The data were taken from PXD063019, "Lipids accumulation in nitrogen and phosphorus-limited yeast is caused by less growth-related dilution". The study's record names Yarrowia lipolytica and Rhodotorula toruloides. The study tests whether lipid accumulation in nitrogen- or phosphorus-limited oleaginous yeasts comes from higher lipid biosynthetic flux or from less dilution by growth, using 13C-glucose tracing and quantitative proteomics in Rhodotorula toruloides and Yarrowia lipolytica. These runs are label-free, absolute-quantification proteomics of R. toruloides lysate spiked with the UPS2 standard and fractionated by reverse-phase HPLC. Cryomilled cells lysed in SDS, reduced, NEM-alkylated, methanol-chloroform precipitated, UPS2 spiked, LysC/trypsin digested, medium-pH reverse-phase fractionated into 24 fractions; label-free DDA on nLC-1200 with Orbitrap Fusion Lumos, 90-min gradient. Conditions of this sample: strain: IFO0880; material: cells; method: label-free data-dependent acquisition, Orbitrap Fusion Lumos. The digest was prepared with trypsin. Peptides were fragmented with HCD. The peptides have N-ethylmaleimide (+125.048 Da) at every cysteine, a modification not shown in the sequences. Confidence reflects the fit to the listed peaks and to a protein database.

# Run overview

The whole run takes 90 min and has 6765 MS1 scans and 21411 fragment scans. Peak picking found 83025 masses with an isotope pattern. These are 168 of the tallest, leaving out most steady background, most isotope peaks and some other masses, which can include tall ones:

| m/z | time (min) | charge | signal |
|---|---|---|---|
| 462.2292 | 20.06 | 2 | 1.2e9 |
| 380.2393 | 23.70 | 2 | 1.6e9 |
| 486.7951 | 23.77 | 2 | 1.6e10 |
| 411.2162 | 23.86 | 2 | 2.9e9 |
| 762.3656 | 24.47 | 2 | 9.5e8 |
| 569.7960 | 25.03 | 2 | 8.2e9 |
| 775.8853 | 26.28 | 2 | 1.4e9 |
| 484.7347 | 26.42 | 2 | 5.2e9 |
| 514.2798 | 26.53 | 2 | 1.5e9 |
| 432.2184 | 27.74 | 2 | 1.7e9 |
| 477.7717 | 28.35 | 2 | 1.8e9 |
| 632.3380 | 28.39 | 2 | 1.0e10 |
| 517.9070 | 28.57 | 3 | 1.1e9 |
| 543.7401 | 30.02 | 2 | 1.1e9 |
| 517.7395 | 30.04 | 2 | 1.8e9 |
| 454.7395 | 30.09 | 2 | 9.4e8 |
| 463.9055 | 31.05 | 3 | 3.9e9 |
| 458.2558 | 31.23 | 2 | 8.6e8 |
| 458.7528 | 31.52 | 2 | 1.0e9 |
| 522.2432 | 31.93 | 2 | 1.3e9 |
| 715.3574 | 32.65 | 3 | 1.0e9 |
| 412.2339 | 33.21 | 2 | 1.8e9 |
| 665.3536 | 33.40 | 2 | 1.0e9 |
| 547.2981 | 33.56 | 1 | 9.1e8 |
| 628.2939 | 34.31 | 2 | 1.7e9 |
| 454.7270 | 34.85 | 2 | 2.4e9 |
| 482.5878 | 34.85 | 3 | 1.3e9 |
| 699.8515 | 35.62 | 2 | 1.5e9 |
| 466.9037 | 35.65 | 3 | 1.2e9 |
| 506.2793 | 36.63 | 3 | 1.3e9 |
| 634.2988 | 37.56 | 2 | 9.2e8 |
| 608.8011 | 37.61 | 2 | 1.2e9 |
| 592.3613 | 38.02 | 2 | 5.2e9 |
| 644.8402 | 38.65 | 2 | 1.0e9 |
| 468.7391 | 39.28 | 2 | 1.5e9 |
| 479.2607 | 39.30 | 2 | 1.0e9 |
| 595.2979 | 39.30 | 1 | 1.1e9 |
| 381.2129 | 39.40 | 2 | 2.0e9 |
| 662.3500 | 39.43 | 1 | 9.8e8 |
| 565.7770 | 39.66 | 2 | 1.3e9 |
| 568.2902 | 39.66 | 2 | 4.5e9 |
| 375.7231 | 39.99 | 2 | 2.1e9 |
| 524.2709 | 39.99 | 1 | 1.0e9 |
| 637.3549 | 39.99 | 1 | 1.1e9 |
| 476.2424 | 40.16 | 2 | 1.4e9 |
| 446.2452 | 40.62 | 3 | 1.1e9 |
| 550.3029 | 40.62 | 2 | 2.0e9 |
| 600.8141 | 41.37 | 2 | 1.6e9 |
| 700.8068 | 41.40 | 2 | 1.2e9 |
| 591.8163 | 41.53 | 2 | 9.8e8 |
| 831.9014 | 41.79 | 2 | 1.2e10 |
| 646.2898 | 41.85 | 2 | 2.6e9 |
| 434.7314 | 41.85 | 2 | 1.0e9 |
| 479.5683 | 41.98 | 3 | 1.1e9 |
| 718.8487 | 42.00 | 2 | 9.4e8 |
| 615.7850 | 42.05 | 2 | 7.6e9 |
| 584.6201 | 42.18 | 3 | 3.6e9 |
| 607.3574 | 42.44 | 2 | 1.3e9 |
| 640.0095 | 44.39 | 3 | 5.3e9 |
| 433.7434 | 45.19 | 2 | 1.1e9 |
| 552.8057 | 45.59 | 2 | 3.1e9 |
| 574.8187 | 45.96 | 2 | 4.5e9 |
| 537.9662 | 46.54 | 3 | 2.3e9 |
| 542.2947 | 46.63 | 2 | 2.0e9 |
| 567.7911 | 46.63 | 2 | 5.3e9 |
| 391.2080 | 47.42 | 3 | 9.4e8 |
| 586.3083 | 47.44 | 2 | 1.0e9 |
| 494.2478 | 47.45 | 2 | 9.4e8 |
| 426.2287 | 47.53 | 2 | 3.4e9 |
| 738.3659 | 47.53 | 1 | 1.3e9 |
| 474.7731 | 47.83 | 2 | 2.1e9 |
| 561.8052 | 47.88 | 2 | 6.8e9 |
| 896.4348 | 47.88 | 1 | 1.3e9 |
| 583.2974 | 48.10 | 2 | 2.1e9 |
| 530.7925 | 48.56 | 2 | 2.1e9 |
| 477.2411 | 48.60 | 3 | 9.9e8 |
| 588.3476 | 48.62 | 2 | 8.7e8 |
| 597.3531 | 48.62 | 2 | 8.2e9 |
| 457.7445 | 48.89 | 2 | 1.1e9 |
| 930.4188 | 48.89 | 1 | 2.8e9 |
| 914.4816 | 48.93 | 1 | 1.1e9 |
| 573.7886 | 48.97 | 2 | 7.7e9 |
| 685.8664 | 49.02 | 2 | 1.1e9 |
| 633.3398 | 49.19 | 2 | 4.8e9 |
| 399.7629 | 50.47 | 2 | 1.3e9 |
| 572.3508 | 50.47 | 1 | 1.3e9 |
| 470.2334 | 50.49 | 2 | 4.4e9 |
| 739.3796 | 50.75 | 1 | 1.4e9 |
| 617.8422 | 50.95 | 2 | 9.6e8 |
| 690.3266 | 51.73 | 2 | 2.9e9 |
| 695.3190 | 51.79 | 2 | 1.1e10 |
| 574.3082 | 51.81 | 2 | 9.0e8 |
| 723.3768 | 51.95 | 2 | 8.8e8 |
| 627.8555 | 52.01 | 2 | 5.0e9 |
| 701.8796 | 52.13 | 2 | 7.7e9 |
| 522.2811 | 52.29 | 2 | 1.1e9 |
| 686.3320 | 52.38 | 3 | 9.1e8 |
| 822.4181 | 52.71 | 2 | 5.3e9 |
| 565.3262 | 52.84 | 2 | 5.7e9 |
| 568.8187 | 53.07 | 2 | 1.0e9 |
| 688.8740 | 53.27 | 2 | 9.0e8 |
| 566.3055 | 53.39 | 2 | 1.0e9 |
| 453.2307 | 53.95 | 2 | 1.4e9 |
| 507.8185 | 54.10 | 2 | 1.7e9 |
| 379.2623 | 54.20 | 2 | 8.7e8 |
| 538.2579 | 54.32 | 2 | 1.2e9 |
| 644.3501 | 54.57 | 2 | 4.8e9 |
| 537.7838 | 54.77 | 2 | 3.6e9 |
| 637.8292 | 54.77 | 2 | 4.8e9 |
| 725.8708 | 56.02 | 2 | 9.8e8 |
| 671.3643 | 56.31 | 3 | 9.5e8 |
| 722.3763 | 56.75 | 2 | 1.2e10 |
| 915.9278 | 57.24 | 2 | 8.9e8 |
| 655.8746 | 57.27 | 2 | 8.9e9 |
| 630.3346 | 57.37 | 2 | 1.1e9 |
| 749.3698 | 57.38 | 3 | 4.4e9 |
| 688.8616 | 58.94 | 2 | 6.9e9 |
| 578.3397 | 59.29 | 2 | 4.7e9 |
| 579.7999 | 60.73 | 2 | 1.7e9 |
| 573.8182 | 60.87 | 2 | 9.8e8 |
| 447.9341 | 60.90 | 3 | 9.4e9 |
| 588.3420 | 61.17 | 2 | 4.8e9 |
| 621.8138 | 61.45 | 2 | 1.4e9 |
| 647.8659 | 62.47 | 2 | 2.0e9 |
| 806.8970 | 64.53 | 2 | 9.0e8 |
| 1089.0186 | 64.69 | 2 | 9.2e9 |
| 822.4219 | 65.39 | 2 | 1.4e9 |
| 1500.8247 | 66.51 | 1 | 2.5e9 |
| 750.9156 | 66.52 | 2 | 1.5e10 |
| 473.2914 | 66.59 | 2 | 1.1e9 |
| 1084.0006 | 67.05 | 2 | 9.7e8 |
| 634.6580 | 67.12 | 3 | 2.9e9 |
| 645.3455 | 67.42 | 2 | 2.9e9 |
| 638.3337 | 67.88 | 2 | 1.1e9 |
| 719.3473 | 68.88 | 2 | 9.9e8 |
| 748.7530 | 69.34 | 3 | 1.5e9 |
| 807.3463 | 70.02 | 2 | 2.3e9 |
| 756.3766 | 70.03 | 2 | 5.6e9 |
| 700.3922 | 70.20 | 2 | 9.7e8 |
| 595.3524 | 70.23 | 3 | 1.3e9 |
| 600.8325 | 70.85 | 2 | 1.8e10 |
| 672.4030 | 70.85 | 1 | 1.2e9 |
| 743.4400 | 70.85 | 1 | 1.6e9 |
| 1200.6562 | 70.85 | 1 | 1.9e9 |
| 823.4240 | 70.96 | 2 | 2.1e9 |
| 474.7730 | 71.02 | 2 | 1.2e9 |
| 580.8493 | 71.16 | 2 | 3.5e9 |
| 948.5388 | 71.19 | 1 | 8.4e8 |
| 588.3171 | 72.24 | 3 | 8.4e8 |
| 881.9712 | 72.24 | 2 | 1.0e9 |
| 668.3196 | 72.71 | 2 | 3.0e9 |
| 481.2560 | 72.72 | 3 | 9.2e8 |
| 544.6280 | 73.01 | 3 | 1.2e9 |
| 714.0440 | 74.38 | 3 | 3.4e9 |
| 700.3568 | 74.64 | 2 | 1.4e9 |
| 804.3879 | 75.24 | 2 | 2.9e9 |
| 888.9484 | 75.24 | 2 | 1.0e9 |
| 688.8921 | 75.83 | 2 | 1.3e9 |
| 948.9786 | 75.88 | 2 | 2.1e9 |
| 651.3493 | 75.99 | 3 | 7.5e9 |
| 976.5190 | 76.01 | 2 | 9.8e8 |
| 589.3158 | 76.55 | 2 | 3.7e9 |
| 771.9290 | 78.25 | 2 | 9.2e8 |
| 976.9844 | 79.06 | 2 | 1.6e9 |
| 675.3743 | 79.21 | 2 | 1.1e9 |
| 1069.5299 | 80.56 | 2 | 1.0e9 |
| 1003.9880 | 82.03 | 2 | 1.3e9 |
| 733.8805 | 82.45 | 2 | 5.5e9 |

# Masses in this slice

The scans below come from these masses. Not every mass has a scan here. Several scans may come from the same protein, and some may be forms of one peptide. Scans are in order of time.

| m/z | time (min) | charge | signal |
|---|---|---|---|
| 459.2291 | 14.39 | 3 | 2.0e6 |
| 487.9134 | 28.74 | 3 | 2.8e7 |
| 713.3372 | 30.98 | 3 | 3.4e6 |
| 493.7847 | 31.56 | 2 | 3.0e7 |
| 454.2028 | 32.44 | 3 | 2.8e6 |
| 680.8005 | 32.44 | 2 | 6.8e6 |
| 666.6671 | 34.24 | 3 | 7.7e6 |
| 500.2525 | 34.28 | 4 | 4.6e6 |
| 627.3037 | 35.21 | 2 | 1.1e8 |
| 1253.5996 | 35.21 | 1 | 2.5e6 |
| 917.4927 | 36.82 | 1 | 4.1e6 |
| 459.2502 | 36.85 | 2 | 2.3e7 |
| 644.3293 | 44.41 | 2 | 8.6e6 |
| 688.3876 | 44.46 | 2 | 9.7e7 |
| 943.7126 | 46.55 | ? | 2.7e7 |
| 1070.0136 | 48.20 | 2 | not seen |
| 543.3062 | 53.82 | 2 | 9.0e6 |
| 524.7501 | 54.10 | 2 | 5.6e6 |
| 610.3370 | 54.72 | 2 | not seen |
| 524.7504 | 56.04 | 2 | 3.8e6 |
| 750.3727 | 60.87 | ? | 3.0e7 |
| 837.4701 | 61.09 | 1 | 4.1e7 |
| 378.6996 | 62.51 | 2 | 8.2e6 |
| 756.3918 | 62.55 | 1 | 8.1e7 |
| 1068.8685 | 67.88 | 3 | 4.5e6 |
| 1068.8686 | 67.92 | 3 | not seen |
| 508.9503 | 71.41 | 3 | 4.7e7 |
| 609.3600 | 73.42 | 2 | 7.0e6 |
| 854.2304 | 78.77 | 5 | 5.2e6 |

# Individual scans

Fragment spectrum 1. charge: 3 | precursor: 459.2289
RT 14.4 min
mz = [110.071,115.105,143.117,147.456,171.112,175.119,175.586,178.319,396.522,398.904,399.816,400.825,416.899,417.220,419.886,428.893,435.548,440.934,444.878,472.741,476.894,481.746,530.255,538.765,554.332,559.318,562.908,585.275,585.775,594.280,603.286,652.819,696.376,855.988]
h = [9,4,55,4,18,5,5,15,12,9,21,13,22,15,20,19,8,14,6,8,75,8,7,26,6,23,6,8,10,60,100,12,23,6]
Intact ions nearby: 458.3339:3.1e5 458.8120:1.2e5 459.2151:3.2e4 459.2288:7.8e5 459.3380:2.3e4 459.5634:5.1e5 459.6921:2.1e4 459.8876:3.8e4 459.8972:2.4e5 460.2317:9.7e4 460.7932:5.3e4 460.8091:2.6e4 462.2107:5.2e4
Putative peptide: AVENEHHAEALR (high)
Source protein: DNA-directed RNA polymerase (FGENESH: predicted gene_13.228, A0A0K3CPA8)
Ions assigned:
175.119 → y1
559.318 → y5
696.376 → y6
417.220 → y7^2
481.746 → y8^2
538.765 → y9^2
603.286 → y10^2
652.819 → y11^2
435.548 → y11^3
171.112 → b2
472.741 → y8-H2O^2
530.255 → y9-NH3^2
594.280 → y10-H2O^2
143.117 → a2
110.071 → imm H

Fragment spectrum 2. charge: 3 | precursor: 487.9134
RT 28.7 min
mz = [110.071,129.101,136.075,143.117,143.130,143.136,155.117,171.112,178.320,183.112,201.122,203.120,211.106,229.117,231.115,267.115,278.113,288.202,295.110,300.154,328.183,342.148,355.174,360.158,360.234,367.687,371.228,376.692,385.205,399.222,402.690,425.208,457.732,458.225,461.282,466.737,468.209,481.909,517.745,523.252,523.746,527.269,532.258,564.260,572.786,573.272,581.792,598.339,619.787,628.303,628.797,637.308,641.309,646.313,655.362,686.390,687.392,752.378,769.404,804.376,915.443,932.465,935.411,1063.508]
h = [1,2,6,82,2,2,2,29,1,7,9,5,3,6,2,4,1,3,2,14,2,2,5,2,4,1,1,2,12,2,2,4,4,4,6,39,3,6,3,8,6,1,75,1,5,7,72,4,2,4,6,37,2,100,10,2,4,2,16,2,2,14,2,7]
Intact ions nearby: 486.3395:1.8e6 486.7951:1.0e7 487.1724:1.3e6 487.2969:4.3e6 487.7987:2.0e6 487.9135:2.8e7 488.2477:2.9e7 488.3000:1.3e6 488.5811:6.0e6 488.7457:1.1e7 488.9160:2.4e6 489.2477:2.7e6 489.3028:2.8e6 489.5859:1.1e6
Putative peptide: GLEVMYNGHTGRK (high)
Source protein: DNA-directed RNA polymerase subunit beta (FGENESH: predicted gene_5.606, A0A0K3CF98)
Ions assigned:
360.234 → y3
461.282 → y4
598.339 → y5
655.362 → y6
328.183 → y6^2
769.404 → y7
385.205 → y7^2
932.465 → y8
466.737 → y8^2
1063.508 → y9
532.258 → y9^2
581.792 → y10^2
646.313 → y11^2
171.112 → b2
300.154 → b3
399.222 → b4
129.101 → y1-H2O
752.378 → y7-NH3
376.692 → y7-NH3^2
915.443 → y8-NH3
457.732 → y8-H2O^2
458.225 → y8-NH3^2
523.252 → y9-H2O^2
523.746 → y9-NH3^2
572.786 → y10-H2O^2
573.272 → y10-NH3^2
637.308 → y11-H2O^2
143.117 → a2
371.228 → a4
481.909 → precursor-H2O^3
201.122 → EV-CO internal
203.120 → VM-CO internal
211.106 → EV-H2O internal
229.117 → EV internal
231.115 → VM internal
267.115 → MY-CO internal
278.113 → YN internal
295.110 → MY internal
342.148 → EVM-H2O internal
360.158 → EVM internal
110.071 → imm H
136.075 → imm Y

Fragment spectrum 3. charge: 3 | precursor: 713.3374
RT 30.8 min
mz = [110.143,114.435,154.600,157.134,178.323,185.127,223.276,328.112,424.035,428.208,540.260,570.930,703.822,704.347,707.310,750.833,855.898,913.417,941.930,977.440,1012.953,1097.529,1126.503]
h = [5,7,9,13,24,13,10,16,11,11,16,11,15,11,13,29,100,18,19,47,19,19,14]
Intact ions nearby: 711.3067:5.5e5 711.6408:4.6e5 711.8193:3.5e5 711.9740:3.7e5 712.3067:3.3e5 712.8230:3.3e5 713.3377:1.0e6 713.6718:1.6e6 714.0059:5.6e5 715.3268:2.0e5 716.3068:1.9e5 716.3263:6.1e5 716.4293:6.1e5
Putative peptide: IAAGDPISGTEPEEHDSERK (fairly high)
Source protein: RNA-binding protein 25 (AAT19DRAFT_9120, A0A2T0AJ86)
Ions assigned:
1126.503 → y9
707.310 → y12^2
750.833 → y13^2
855.898 → y15^2
913.417 → y16^2
941.930 → y17^2
977.440 → y18^2
1012.953 → y19^2
185.127 → b2
428.208 → b5
157.134 → a2

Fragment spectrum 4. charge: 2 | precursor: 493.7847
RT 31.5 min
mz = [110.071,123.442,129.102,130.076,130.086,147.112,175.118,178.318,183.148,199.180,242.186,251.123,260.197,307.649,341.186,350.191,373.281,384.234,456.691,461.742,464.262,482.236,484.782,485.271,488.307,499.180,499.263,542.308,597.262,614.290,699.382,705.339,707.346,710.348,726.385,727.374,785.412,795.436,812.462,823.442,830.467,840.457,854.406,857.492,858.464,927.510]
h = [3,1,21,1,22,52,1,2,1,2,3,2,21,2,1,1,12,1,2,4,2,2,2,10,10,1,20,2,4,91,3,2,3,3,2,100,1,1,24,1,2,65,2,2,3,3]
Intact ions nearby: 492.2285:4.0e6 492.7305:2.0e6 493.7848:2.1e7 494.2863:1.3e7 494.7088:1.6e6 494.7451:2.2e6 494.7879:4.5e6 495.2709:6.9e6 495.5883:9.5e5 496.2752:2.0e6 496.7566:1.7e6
Putative peptide: RLNDDIIK (high)
Source protein: RNA-binding protein 25 (AAT19DRAFT_9120, A0A2T0AJ86)
Ions assigned:
147.112 → y1
260.197 → y2
373.281 → y3
488.307 → y4
830.467 → y7
384.234 → b3
499.263 → b4
614.290 → b5
307.649 → b5^2
727.374 → b6
840.457 → b7
129.102 → y1-H2O
130.086 → y1-NH3
242.186 → y2-H2O
350.191 → y6-H2O^2
482.236 → b4-NH3
597.262 → b5-NH3
710.348 → b6-NH3
699.382 → a6
812.462 → a7
484.782 → precursor-H2O^2
485.271 → precursor-NH3^2

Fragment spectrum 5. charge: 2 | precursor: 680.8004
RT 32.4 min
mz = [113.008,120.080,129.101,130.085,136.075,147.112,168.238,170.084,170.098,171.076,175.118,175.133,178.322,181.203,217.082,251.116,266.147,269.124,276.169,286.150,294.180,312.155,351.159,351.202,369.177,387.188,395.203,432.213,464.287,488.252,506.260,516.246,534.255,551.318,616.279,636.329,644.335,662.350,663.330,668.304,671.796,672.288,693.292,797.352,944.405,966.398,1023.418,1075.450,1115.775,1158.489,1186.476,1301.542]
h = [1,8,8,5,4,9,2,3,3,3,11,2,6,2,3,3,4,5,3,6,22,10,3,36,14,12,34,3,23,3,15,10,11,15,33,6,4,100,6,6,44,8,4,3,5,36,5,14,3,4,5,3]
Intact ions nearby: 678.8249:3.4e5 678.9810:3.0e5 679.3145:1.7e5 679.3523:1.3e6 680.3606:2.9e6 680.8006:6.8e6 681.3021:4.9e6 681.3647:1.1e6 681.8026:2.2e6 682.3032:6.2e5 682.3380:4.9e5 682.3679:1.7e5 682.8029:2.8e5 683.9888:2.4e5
Putative peptide: ERMFEASDGYR (high)
Source protein: DNA-directed RNA polymerase subunit beta (FGENESH: predicted gene_5.606, A0A0K3CF98)
Ions assigned:
175.118 → y1
395.203 → y3
668.304 → y6
797.352 → y7
944.405 → y8
1075.450 → y9
616.279 → y10^2
286.150 → b2
693.292 → b5
966.398 → b8
1023.418 → b9
1186.476 → b10
269.124 → b2-NH3
1158.489 → a10
671.796 → precursor-H2O^2
672.288 → precursor-NH3^2
120.080 → imm F
136.075 → imm Y

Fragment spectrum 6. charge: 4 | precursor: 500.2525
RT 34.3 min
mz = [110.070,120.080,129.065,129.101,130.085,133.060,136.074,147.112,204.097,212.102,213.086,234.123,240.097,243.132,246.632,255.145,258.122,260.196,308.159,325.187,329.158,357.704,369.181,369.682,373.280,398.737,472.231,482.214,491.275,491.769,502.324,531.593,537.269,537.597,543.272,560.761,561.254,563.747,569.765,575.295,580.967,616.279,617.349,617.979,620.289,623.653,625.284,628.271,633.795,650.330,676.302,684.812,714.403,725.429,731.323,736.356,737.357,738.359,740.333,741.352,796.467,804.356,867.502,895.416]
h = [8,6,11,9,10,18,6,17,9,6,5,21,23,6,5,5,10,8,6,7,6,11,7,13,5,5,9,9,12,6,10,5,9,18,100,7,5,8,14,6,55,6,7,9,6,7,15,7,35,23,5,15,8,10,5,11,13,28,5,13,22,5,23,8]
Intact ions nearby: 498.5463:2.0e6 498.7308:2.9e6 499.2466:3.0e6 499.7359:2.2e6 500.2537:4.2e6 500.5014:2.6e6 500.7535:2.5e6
Putative peptide: EQIRGDGERDQPDELIK (high)
Source protein: BY PROTMAP: gi|342320440|gb|EGU12380.1| Proteophosphoglycan ppg4 [Rhodotorula glutinis ATCC 204091] (FGENESH: predicted gene_7.350, A0A0K3CEF7)
Ions assigned:
147.112 → y1
260.196 → y2
373.280 → y3
502.324 → y4
617.349 → y5
714.403 → y6
357.704 → y6^2
650.330 → y11^2
472.231 → y12^3
736.356 → y13^2
543.272 → y14^3
580.967 → y15^3
623.653 → y16^3
129.101 → y1-H2O
130.085 → y1-NH3
240.097 → b2-H2O
255.145 → b4-H2O^2
738.359 → b7-H2O
369.682 → b7-H2O^2
569.765 → b10-H2O^2
633.795 → b11-H2O^2
740.333 → b13-NH3^2
804.356 → b14-H2O^2
213.086 → PD internal
243.132 → EL internal
329.158 → RGD internal

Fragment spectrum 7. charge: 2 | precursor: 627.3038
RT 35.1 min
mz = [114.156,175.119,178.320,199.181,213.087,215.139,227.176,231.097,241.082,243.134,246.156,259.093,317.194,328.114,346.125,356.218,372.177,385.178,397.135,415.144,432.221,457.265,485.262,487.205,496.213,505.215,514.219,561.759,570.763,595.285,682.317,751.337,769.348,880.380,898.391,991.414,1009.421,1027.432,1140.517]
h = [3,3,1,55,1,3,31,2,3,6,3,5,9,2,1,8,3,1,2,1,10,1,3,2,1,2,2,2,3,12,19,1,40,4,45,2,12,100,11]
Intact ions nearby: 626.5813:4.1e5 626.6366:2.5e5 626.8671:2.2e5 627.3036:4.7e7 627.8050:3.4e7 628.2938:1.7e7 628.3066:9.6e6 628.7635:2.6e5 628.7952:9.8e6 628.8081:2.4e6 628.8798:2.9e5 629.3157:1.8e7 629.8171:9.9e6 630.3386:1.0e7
Putative peptide: LLEESSYDAAR (high)
Source protein: DNA-directed RNA polymerase (FGENESH: predicted gene_13.228, A0A0K3CPA8)
Ions assigned:
175.119 → y1
246.156 → y2
317.194 → y3
432.221 → y4
595.285 → y5
682.317 → y6
769.348 → y7
385.178 → y7^2
898.391 → y8
1027.432 → y9
514.219 → y9^2
1140.517 → y10
570.763 → y10^2
227.176 → b2
356.218 → b3
485.262 → b4
751.337 → y7-H2O
880.380 → y8-H2O
1009.421 → y9-H2O
505.215 → y9-H2O^2
561.759 → y10-H2O^2
199.181 → a2
457.265 → a4
215.139 → LE-CO internal
231.097 → EE-CO internal
241.082 → EE-H2O internal
243.134 → LE internal
259.093 → EE internal
328.114 → EES-H2O internal
346.125 → EES internal
372.177 → LEE internal

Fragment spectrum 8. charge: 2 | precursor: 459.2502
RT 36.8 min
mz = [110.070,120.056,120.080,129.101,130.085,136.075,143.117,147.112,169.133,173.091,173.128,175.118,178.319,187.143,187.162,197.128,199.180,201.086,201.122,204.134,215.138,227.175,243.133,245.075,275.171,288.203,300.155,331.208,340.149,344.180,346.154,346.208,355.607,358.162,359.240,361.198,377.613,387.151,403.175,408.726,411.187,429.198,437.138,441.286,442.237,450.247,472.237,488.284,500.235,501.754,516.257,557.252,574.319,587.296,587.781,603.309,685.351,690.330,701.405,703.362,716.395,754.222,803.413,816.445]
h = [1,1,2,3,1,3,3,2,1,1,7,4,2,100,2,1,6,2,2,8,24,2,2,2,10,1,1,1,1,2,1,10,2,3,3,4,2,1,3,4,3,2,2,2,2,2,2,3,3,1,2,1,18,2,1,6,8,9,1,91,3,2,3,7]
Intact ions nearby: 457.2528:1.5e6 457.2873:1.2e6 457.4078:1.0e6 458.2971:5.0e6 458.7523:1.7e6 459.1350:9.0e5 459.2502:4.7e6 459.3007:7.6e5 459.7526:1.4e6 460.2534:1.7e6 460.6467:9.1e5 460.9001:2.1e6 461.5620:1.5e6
Putative peptide: TLEDIAAGK (high)
Source protein: DNA-directed RNA polymerase (FGENESH: predicted gene_13.228, A0A0K3CPA8)
Ions assigned:
147.112 → y1
204.134 → y2
275.171 → y3
346.208 → y4
574.319 → y6
703.362 → y7
816.445 → y8
408.726 → y8^2
215.138 → b2
344.180 → b3
129.101 → y1-H2O
130.085 → y1-NH3
685.351 → y7-H2O
197.128 → b2-H2O
187.143 → a2
450.247 → precursor-H2O^2
243.133 → LE internal
245.075 → ED internal
300.155 → DIA internal
340.149 → LED-H2O internal
358.162 → LED internal
429.198 → EDIA internal

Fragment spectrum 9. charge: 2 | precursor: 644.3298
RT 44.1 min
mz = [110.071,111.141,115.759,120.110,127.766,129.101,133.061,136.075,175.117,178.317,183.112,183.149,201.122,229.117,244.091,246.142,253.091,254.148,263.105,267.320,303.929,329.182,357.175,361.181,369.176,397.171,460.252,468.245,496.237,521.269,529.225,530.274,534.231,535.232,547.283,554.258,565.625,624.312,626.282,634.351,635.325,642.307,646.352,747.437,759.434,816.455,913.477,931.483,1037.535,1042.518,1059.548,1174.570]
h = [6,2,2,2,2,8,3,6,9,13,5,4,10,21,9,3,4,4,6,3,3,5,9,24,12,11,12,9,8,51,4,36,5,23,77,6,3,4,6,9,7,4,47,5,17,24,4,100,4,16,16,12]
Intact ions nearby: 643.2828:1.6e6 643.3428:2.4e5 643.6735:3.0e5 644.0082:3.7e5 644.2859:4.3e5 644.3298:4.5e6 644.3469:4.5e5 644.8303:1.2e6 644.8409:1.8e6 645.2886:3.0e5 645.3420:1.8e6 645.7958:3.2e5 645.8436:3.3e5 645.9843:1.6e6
Putative peptide: LDQDGLVSVGER (high)
Source protein: DNA-directed RNA polymerase subunit beta (FGENESH: predicted gene_5.606, A0A0K3CF98)
Ions assigned:
175.117 → y1
361.181 → y3
460.252 → y4
547.283 → y5
646.352 → y6
759.434 → y7
816.455 → y8
931.483 → y9
1059.548 → y10
530.274 → y10^2
1174.570 → y11
229.117 → b2
357.175 → b3
529.225 → b5
642.307 → b6
913.477 → y9-H2O
1042.518 → y10-NH3
521.269 → y10-H2O^2
201.122 → a2
329.182 → a3
635.325 → precursor-H2O^2
244.091 → DQ internal

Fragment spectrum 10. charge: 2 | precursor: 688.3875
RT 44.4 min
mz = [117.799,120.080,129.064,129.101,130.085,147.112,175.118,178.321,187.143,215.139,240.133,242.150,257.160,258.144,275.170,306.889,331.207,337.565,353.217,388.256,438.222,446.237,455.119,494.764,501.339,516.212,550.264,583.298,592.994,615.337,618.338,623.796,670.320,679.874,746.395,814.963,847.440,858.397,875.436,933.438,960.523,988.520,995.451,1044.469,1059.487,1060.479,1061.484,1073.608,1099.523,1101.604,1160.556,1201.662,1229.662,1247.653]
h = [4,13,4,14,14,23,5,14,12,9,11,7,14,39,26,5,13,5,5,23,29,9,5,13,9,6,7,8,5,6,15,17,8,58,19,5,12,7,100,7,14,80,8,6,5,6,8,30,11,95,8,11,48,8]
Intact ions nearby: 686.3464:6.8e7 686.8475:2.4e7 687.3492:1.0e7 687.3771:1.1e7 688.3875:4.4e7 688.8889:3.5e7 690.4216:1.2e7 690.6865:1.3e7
Putative peptide: RINYAQEILQK (fairly high)
Source protein: DNA-directed RNA polymerase subunit beta (FGENESH: predicted gene_5.606, A0A0K3CF98)
Ions assigned:
147.112 → y1
275.170 → y2
388.256 → y3
501.339 → y4
618.338 → b5
746.395 → b6
875.436 → b7
438.222 → b7^2
988.520 → b8
494.764 → b8^2
1101.604 → b9
1229.662 → b10
615.337 → b10^2
129.101 → y1-H2O
130.085 → y1-NH3
257.160 → y2-H2O
258.144 → y2-NH3
1201.662 → y10-H2O
847.440 → a7
960.523 → a8
1073.608 → a9
679.874 → precursor-NH3^2
242.150 → LQ internal

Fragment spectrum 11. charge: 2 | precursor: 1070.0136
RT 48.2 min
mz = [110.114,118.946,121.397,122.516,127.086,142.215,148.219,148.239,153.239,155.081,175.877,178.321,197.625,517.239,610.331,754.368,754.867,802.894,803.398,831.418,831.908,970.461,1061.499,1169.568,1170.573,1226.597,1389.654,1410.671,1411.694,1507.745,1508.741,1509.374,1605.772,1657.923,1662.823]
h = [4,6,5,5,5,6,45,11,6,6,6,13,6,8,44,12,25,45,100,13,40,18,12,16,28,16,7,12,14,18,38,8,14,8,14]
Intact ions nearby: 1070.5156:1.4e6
Putative peptide: SLGGYGPPPSGPGGYGGAPPSGPR (fairly high)
Source protein: RNA-binding protein 25 (AAT19DRAFT_9120, A0A2T0AJ86)
Ions assigned:
610.331 → y6
1169.568 → y13
1226.597 → y14
1410.671 → y16
1507.745 → y17
754.368 → y17^2
802.894 → y18^2
831.418 → y19^2
970.461 → b11
517.239 → b6-H2O
1061.499 → precursor-NH3^2

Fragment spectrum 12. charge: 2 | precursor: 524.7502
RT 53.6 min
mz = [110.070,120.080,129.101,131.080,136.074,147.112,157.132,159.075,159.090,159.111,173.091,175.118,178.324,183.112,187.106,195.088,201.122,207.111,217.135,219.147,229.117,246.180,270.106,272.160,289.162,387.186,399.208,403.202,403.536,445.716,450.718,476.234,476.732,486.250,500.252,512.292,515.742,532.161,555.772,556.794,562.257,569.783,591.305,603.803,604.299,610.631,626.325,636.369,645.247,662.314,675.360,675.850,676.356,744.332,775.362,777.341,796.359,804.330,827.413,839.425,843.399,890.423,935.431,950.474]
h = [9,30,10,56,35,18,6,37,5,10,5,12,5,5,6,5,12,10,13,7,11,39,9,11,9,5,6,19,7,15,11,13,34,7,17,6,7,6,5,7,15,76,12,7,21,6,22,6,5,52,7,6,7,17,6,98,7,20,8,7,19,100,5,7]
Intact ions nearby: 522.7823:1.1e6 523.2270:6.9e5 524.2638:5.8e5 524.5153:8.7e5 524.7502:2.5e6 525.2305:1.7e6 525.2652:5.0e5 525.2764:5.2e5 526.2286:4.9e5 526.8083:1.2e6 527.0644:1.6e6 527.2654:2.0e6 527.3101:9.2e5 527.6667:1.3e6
Putative peptide: SALDWDDVK (high)
Source protein: BY PROTMAP: gi|342320440|gb|EGU12380.1| Proteophosphoglycan ppg4 [Rhodotorula glutinis ATCC 204091] (FGENESH: predicted gene_7.350, A0A0K3CEF7)
Ions assigned:
147.112 → y1
246.180 → y2
476.234 → y4
662.314 → y5
777.341 → y6
890.423 → y7
445.716 → y7^2
159.075 → b2
272.160 → b3
387.186 → b4
129.101 → y1-H2O
131.080 → a2
515.742 → precursor-H2O^2
201.122 → LD-CO internal
229.117 → LD internal
159.090 → imm W

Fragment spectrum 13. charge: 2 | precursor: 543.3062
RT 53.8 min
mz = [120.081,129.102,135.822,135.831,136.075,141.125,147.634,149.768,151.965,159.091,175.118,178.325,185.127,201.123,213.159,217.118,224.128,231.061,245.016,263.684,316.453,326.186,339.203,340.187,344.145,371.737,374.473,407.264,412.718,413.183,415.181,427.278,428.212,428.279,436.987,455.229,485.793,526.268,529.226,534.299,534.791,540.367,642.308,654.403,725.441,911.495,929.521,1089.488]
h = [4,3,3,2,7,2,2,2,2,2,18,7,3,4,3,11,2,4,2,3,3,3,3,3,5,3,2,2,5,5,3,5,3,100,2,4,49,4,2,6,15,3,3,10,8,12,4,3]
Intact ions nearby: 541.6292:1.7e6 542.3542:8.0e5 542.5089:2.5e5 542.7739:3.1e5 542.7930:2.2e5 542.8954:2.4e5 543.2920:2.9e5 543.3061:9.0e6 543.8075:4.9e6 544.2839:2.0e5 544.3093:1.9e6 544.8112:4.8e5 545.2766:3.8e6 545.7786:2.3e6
Putative peptide: DDLANILRR (fairly high)
Source protein: RNA-binding protein 25 (AAT19DRAFT_9120, A0A2T0AJ86)
Ions assigned:
175.118 → y1
371.737 → y6^2
428.279 → y7^2
485.793 → y8^2
231.061 → b2
344.145 → b3
415.181 → b4
529.226 → b5
642.308 → b6
911.495 → b8
427.278 → y3-NH3
654.403 → y5-NH3
725.441 → y6-NH3
534.299 → precursor-H2O^2
534.791 → precursor-NH3^2
185.127 → LA internal

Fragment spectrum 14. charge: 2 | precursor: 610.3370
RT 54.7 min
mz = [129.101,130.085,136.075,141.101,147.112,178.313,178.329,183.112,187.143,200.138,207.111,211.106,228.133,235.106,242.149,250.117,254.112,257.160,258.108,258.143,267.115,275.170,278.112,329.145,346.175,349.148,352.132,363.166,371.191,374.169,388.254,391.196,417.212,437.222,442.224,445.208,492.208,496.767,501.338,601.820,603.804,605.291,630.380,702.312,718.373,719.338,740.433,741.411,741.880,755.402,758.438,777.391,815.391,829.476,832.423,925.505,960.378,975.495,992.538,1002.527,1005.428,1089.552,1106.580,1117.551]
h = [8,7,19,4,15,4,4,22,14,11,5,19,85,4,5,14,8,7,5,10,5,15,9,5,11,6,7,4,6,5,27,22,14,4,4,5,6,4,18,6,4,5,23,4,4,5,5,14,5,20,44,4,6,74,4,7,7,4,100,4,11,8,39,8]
Against scan 10, this peptide measures about 156.10 Da lighter. The peaks in common include that scan's y1, y2, y3 and y4. Shifted by that mass: scan 10's b7 to 719.338 (b6 here), b8 to 832.423 (b7 here).
Putative peptide: INYAQEILQK (high)
Source protein: DNA-directed RNA polymerase subunit beta (FGENESH: predicted gene_5.606, A0A0K3CF98)
Ions assigned:
147.112 → y1
275.170 → y2
388.254 → y3
501.338 → y4
630.380 → y5
758.438 → y6
829.476 → y7
992.538 → y8
1106.580 → y9
228.133 → b2
391.196 → b3
719.338 → b6
832.423 → b7
129.101 → y1-H2O
130.085 → y1-NH3
257.160 → y2-H2O
258.143 → y2-NH3
740.433 → y6-H2O
741.411 → y6-NH3
1089.552 → y9-NH3
211.106 → b2-NH3
374.169 → b3-NH3
445.208 → b4-NH3
702.312 → b6-NH3
815.391 → b7-NH3
200.138 → a2
601.820 → precursor-NH3^2
207.111 → YA-CO internal
235.106 → YA internal
242.149 → LQ internal
250.117 → NY-CO internal
258.108 → QE internal
278.112 → NY internal
329.145 → AQE internal
349.148 → NYA internal
363.166 → YAQ internal
371.191 → QEI internal
492.208 → YAQE internal
136.075 → imm Y

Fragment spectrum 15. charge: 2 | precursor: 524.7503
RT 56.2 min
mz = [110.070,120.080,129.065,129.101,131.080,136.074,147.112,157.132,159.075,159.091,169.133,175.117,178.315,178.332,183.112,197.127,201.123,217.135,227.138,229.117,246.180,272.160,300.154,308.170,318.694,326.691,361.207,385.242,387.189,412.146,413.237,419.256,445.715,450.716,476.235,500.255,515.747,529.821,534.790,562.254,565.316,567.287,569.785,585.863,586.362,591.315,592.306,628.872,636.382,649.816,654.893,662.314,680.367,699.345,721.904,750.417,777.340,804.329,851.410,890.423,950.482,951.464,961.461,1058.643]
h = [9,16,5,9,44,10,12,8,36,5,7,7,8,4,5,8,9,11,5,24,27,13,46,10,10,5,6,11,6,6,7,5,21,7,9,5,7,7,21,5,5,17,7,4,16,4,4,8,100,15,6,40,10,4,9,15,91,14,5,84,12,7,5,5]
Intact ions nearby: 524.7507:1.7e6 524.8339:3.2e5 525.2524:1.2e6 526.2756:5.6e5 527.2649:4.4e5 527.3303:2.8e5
The same precursor as scan 12, but 3 min later. Shared peaks include that scan's b4, y1, y2, y4, y5, y6, y7 and y7^2.
Putative peptide: SALDWDDVK (high)
Source protein: BY PROTMAP: gi|342320440|gb|EGU12380.1| Proteophosphoglycan ppg4 [Rhodotorula glutinis ATCC 204091] (FGENESH: predicted gene_7.350, A0A0K3CEF7)
Ions assigned:
147.112 → y1
246.180 → y2
361.207 → y3
476.235 → y4
662.314 → y5
777.340 → y6
890.423 → y7
445.715 → y7^2
961.461 → y8
159.075 → b2
272.160 → b3
387.189 → b4
129.101 → y1-H2O
131.080 → a2
515.747 → precursor-H2O^2
201.123 → LD-CO internal
229.117 → LD internal
300.154 → ALD internal
159.091 → imm W

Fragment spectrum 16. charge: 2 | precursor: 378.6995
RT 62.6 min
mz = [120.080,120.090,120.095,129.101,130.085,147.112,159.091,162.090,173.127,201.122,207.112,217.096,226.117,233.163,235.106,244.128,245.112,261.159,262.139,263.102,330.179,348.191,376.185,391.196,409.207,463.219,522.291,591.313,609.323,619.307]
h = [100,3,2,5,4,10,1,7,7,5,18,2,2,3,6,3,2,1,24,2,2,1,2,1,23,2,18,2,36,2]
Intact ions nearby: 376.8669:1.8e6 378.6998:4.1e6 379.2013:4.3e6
Putative peptide: FSLFVGS (fairly high)
Source protein: RNA-binding protein 25 (AAT19DRAFT_9120, A0A2T0AJ86)
Ions assigned:
262.139 → y3
409.207 → y4
522.291 → y5
609.323 → y6
235.106 → b2
348.191 → b3
244.128 → y3-H2O
391.196 → y4-H2O
591.313 → y6-H2O
217.096 → b2-H2O
330.179 → b3-H2O
207.112 → a2
173.127 → SL-CO internal
201.122 → SL internal
233.163 → LF-CO internal
261.159 → LF internal
120.080 → imm F

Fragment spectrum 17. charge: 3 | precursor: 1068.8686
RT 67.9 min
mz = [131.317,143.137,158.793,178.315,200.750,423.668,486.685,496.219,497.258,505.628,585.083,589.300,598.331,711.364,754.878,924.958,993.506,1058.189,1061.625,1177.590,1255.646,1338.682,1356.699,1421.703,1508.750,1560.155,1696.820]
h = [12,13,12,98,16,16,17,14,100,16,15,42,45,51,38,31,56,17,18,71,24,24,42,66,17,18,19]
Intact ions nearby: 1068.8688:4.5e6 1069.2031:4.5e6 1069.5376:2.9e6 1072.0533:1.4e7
Putative peptide: LTPGHFISATTETPSGVSPFPSPPNSPPTAGR (low)
Source protein: Uncharacterized protein (FGENESH: predicted gene_7.223, A0A0K3CH97), if the peptide is right
Ions assigned:
598.331 → y6
993.506 → y10
497.258 → y10^2
1177.590 → y12
589.300 → y12^2
1421.703 → y14
711.364 → y14^2
1508.750 → y15
754.878 → y15^2
924.958 → y19^2
1255.646 → b12
1356.699 → b13
1338.682 → b13-H2O

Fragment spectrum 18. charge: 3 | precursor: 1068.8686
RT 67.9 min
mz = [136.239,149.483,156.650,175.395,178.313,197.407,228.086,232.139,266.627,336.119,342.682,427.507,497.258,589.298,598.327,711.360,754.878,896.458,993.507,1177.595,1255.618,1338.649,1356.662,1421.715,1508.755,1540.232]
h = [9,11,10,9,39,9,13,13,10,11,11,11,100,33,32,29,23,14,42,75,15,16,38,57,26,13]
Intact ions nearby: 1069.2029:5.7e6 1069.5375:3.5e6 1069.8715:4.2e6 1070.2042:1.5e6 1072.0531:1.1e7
Putative peptide: LTPGHFISATTETPSGVSPFPSPPNSPPTAGR (fairly high)
Source protein: Uncharacterized protein (FGENESH: predicted gene_7.223, A0A0K3CH97)
Ions assigned:
232.139 → y2
598.327 → y6
896.458 → y9
993.507 → y10
497.258 → y10^2
1177.595 → y12
589.298 → y12^2
1421.715 → y14
711.360 → y14^2
1508.755 → y15
754.878 → y15^2
1255.618 → b12
1356.662 → b13
1338.649 → b13-H2O

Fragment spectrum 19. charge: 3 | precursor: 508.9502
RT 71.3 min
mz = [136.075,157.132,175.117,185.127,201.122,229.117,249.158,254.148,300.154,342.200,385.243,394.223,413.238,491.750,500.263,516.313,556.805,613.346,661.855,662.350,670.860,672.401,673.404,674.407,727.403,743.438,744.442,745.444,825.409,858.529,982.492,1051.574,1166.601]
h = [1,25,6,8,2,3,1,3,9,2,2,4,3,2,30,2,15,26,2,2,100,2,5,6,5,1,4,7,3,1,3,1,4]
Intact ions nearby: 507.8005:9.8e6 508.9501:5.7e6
Putative peptide: ALDLIPDRDILDR (high)
Source protein: DNA-directed RNA polymerase subunit beta (FGENESH: predicted gene_5.606, A0A0K3CF98)
Ions assigned:
175.117 → y1
516.313 → y4
394.223 → y6^2
500.263 → y8^2
556.805 → y9^2
613.346 → y10^2
670.860 → y11^2
727.403 → y12^2
185.127 → b2
300.154 → b3
413.238 → b4
982.492 → y8-NH3
491.750 → y8-NH3^2
661.855 → y11-H2O^2
662.350 → y11-NH3^2
157.132 → a2
385.243 → a4
201.122 → LD-CO internal
229.117 → LD internal
342.200 → LDL internal

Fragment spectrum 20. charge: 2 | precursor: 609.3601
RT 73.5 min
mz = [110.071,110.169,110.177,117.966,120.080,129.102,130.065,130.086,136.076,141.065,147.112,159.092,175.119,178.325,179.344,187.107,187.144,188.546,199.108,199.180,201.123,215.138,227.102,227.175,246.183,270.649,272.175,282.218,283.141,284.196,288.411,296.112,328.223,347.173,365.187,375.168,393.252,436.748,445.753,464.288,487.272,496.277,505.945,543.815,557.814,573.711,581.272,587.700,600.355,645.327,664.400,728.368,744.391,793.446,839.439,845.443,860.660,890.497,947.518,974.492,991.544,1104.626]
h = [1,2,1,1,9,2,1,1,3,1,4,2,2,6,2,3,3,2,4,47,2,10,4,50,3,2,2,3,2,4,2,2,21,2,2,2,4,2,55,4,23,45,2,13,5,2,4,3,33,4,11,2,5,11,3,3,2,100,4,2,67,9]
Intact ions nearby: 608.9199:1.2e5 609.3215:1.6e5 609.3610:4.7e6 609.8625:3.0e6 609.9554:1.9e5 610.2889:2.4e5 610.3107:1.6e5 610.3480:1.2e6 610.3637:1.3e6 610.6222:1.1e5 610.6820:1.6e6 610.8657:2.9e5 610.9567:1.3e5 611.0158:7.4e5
Putative peptide: ILTPESLAFVK (high)
Source protein: Acyltransferase ChoActase/COT/CPT (FGENESH: predicted gene_10.16, A0A0K3CK59)
Ions assigned:
147.112 → y1
246.183 → y2
393.252 → y3
464.288 → y4
664.400 → y6
793.446 → y7
890.497 → y8
445.753 → y8^2
991.544 → y9
496.277 → y9^2
1104.626 → y10
227.175 → b2
328.223 → b3
129.102 → y1-H2O
130.086 → y1-NH3
436.748 → y8-H2O^2
487.272 → y9-H2O^2
543.815 → y10-H2O^2
199.180 → a2
600.355 → precursor-H2O^2
187.144 → LT-CO internal
199.108 → TP internal
201.123 → SL internal
215.138 → LT internal
227.102 → PE internal
645.327 → PESLAF internal
120.080 → imm F

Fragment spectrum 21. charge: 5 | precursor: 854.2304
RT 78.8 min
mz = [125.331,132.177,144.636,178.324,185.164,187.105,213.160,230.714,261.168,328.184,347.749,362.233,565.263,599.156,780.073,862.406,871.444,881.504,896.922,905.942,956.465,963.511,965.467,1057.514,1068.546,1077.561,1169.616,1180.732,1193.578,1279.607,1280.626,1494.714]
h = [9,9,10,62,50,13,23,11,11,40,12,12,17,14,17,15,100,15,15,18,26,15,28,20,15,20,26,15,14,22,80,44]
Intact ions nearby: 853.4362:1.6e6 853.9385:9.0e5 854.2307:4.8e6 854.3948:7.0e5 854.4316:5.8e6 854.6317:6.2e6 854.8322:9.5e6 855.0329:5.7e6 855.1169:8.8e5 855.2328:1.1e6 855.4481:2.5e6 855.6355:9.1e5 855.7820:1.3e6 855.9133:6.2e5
Putative peptide: RLLTNEPFPHSSSSTSSTPSPTTLPFELDSTALSHIGQAR (low)
Source protein: Acyltransferase ChoActase/COT/CPT (FGENESH: predicted gene_10.16, A0A0K3CK59), if the peptide is right
Ions assigned:
881.504 → y8
1077.561 → y20^2
1169.616 → y22^2
780.073 → y22^3
871.444 → b16^2
965.467 → b18^2
1057.514 → b20^2
1068.546 → y20-H2O^2
905.942 → b17-H2O^2
956.465 → b18-H2O^2

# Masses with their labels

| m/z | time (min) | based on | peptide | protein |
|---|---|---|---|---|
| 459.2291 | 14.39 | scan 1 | AVENEHHAEALR | DNA-directed RNA polymerase (A0A0K3CPA8) |
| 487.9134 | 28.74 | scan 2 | GLEVMYNGHTGRK | DNA-directed RNA polymerase subunit beta (A0A0K3CF98) |
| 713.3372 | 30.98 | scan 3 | IAAGDPISGTEPEEHDSERK | RNA-binding protein 25 (A0A2T0AJ86) |
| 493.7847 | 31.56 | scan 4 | RLNDDIIK | RNA-binding protein 25 (A0A2T0AJ86) |
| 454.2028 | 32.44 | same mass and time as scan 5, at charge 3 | ERMFEASDGYR | DNA-directed RNA polymerase subunit beta (A0A0K3CF98) |
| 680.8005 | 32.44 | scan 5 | ERMFEASDGYR | DNA-directed RNA polymerase subunit beta (A0A0K3CF98) |
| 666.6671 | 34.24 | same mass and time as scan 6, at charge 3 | EQIRGDGERDQPDELIK | BY PROTMAP: gi|342320440|gb|EGU12380.1| Proteophosphoglycan ppg4 [Rhodotorula glutinis ATCC 204091] (A0A0K3CEF7) |
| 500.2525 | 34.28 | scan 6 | EQIRGDGERDQPDELIK | BY PROTMAP: gi|342320440|gb|EGU12380.1| Proteophosphoglycan ppg4 [Rhodotorula glutinis ATCC 204091] (A0A0K3CEF7) |
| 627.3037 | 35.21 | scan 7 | LLEESSYDAAR | DNA-directed RNA polymerase (A0A0K3CPA8) |
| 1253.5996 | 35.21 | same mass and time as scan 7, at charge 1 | LLEESSYDAAR | DNA-directed RNA polymerase (A0A0K3CPA8) |
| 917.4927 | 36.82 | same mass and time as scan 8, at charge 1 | TLEDIAAGK | DNA-directed RNA polymerase (A0A0K3CPA8) |
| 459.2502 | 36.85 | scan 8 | TLEDIAAGK | DNA-directed RNA polymerase (A0A0K3CPA8) |
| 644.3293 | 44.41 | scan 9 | LDQDGLVSVGER | DNA-directed RNA polymerase subunit beta (A0A0K3CF98) |
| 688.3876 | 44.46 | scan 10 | RINYAQEILQK | DNA-directed RNA polymerase subunit beta (A0A0K3CF98) |
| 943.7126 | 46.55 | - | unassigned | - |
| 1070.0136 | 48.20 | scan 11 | SLGGYGPPPSGPGGYGGAPPSGPR | RNA-binding protein 25 (A0A2T0AJ86) |
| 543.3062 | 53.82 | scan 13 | DDLANILRR | RNA-binding protein 25 (A0A2T0AJ86) |
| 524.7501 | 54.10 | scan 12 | SALDWDDVK | BY PROTMAP: gi|342320440|gb|EGU12380.1| Proteophosphoglycan ppg4 [Rhodotorula glutinis ATCC 204091] (A0A0K3CEF7) |
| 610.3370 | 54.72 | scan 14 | INYAQEILQK | DNA-directed RNA polymerase subunit beta (A0A0K3CF98) |
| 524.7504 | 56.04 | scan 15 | SALDWDDVK | BY PROTMAP: gi|342320440|gb|EGU12380.1| Proteophosphoglycan ppg4 [Rhodotorula glutinis ATCC 204091] (A0A0K3CEF7) |
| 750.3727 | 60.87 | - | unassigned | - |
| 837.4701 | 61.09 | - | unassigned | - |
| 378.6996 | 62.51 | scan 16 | FSLFVGS | RNA-binding protein 25 (A0A2T0AJ86) |
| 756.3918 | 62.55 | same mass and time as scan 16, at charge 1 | FSLFVGS | RNA-binding protein 25 (A0A2T0AJ86) |
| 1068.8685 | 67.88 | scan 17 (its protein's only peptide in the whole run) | LTPGHFISATTETPSGVSPFPSPPNSPPTAGR (uncertain) | Uncharacterized protein (A0A0K3CH97), if the peptide is right (rests on one peptide) |
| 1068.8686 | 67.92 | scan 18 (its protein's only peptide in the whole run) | LTPGHFISATTETPSGVSPFPSPPNSPPTAGR | Uncharacterized protein (A0A0K3CH97) (rests on one peptide) |
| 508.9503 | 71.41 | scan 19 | ALDLIPDRDILDR | DNA-directed RNA polymerase subunit beta (A0A0K3CF98) |
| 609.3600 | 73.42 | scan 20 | ILTPESLAFVK | Acyltransferase ChoActase/COT/CPT (A0A0K3CK59) |
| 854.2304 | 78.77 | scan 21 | RLLTNEPFPHSSSSTSSTPSPTTLPFELDSTALSHIGQAR (uncertain) | Acyltransferase ChoActase/COT/CPT (A0A0K3CK59), if the peptide is right |

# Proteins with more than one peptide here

- Scans 1, 7 and 8: 3 peptides of DNA-directed RNA polymerase (FGENESH: predicted gene_13.228, A0A0K3CPA8). These scans cover residues 363-373, 412-420 and 479-490 of its 1343 residues.
- Scans 2, 5, 9, 10, 14 and 19: 6 peptides of DNA-directed RNA polymerase subunit beta (FGENESH: predicted gene_5.606, A0A0K3CF98). These scans cover residues 313-325, 373-383, 915-926, 1090-1102 and 1171-1181 of its 1254 residues.
- Scans 3, 4, 11, 13 and 16: 5 peptides of RNA-binding protein 25 (AAT19DRAFT_9120, A0A2T0AJ86). These scans cover residues 22-45, 94-100, 197-225 and 593-600 of its 675 residues.
- Scans 6, 12 and 15: 2 peptides of BY PROTMAP: gi|342320440|gb|EGU12380.1| Proteophosphoglycan ppg4 [Rhodotorula glutinis ATCC 204091] (FGENESH: predicted gene_7.350, A0A0K3CEF7). These scans cover residues 88-96 and 256-272 of its 372 residues.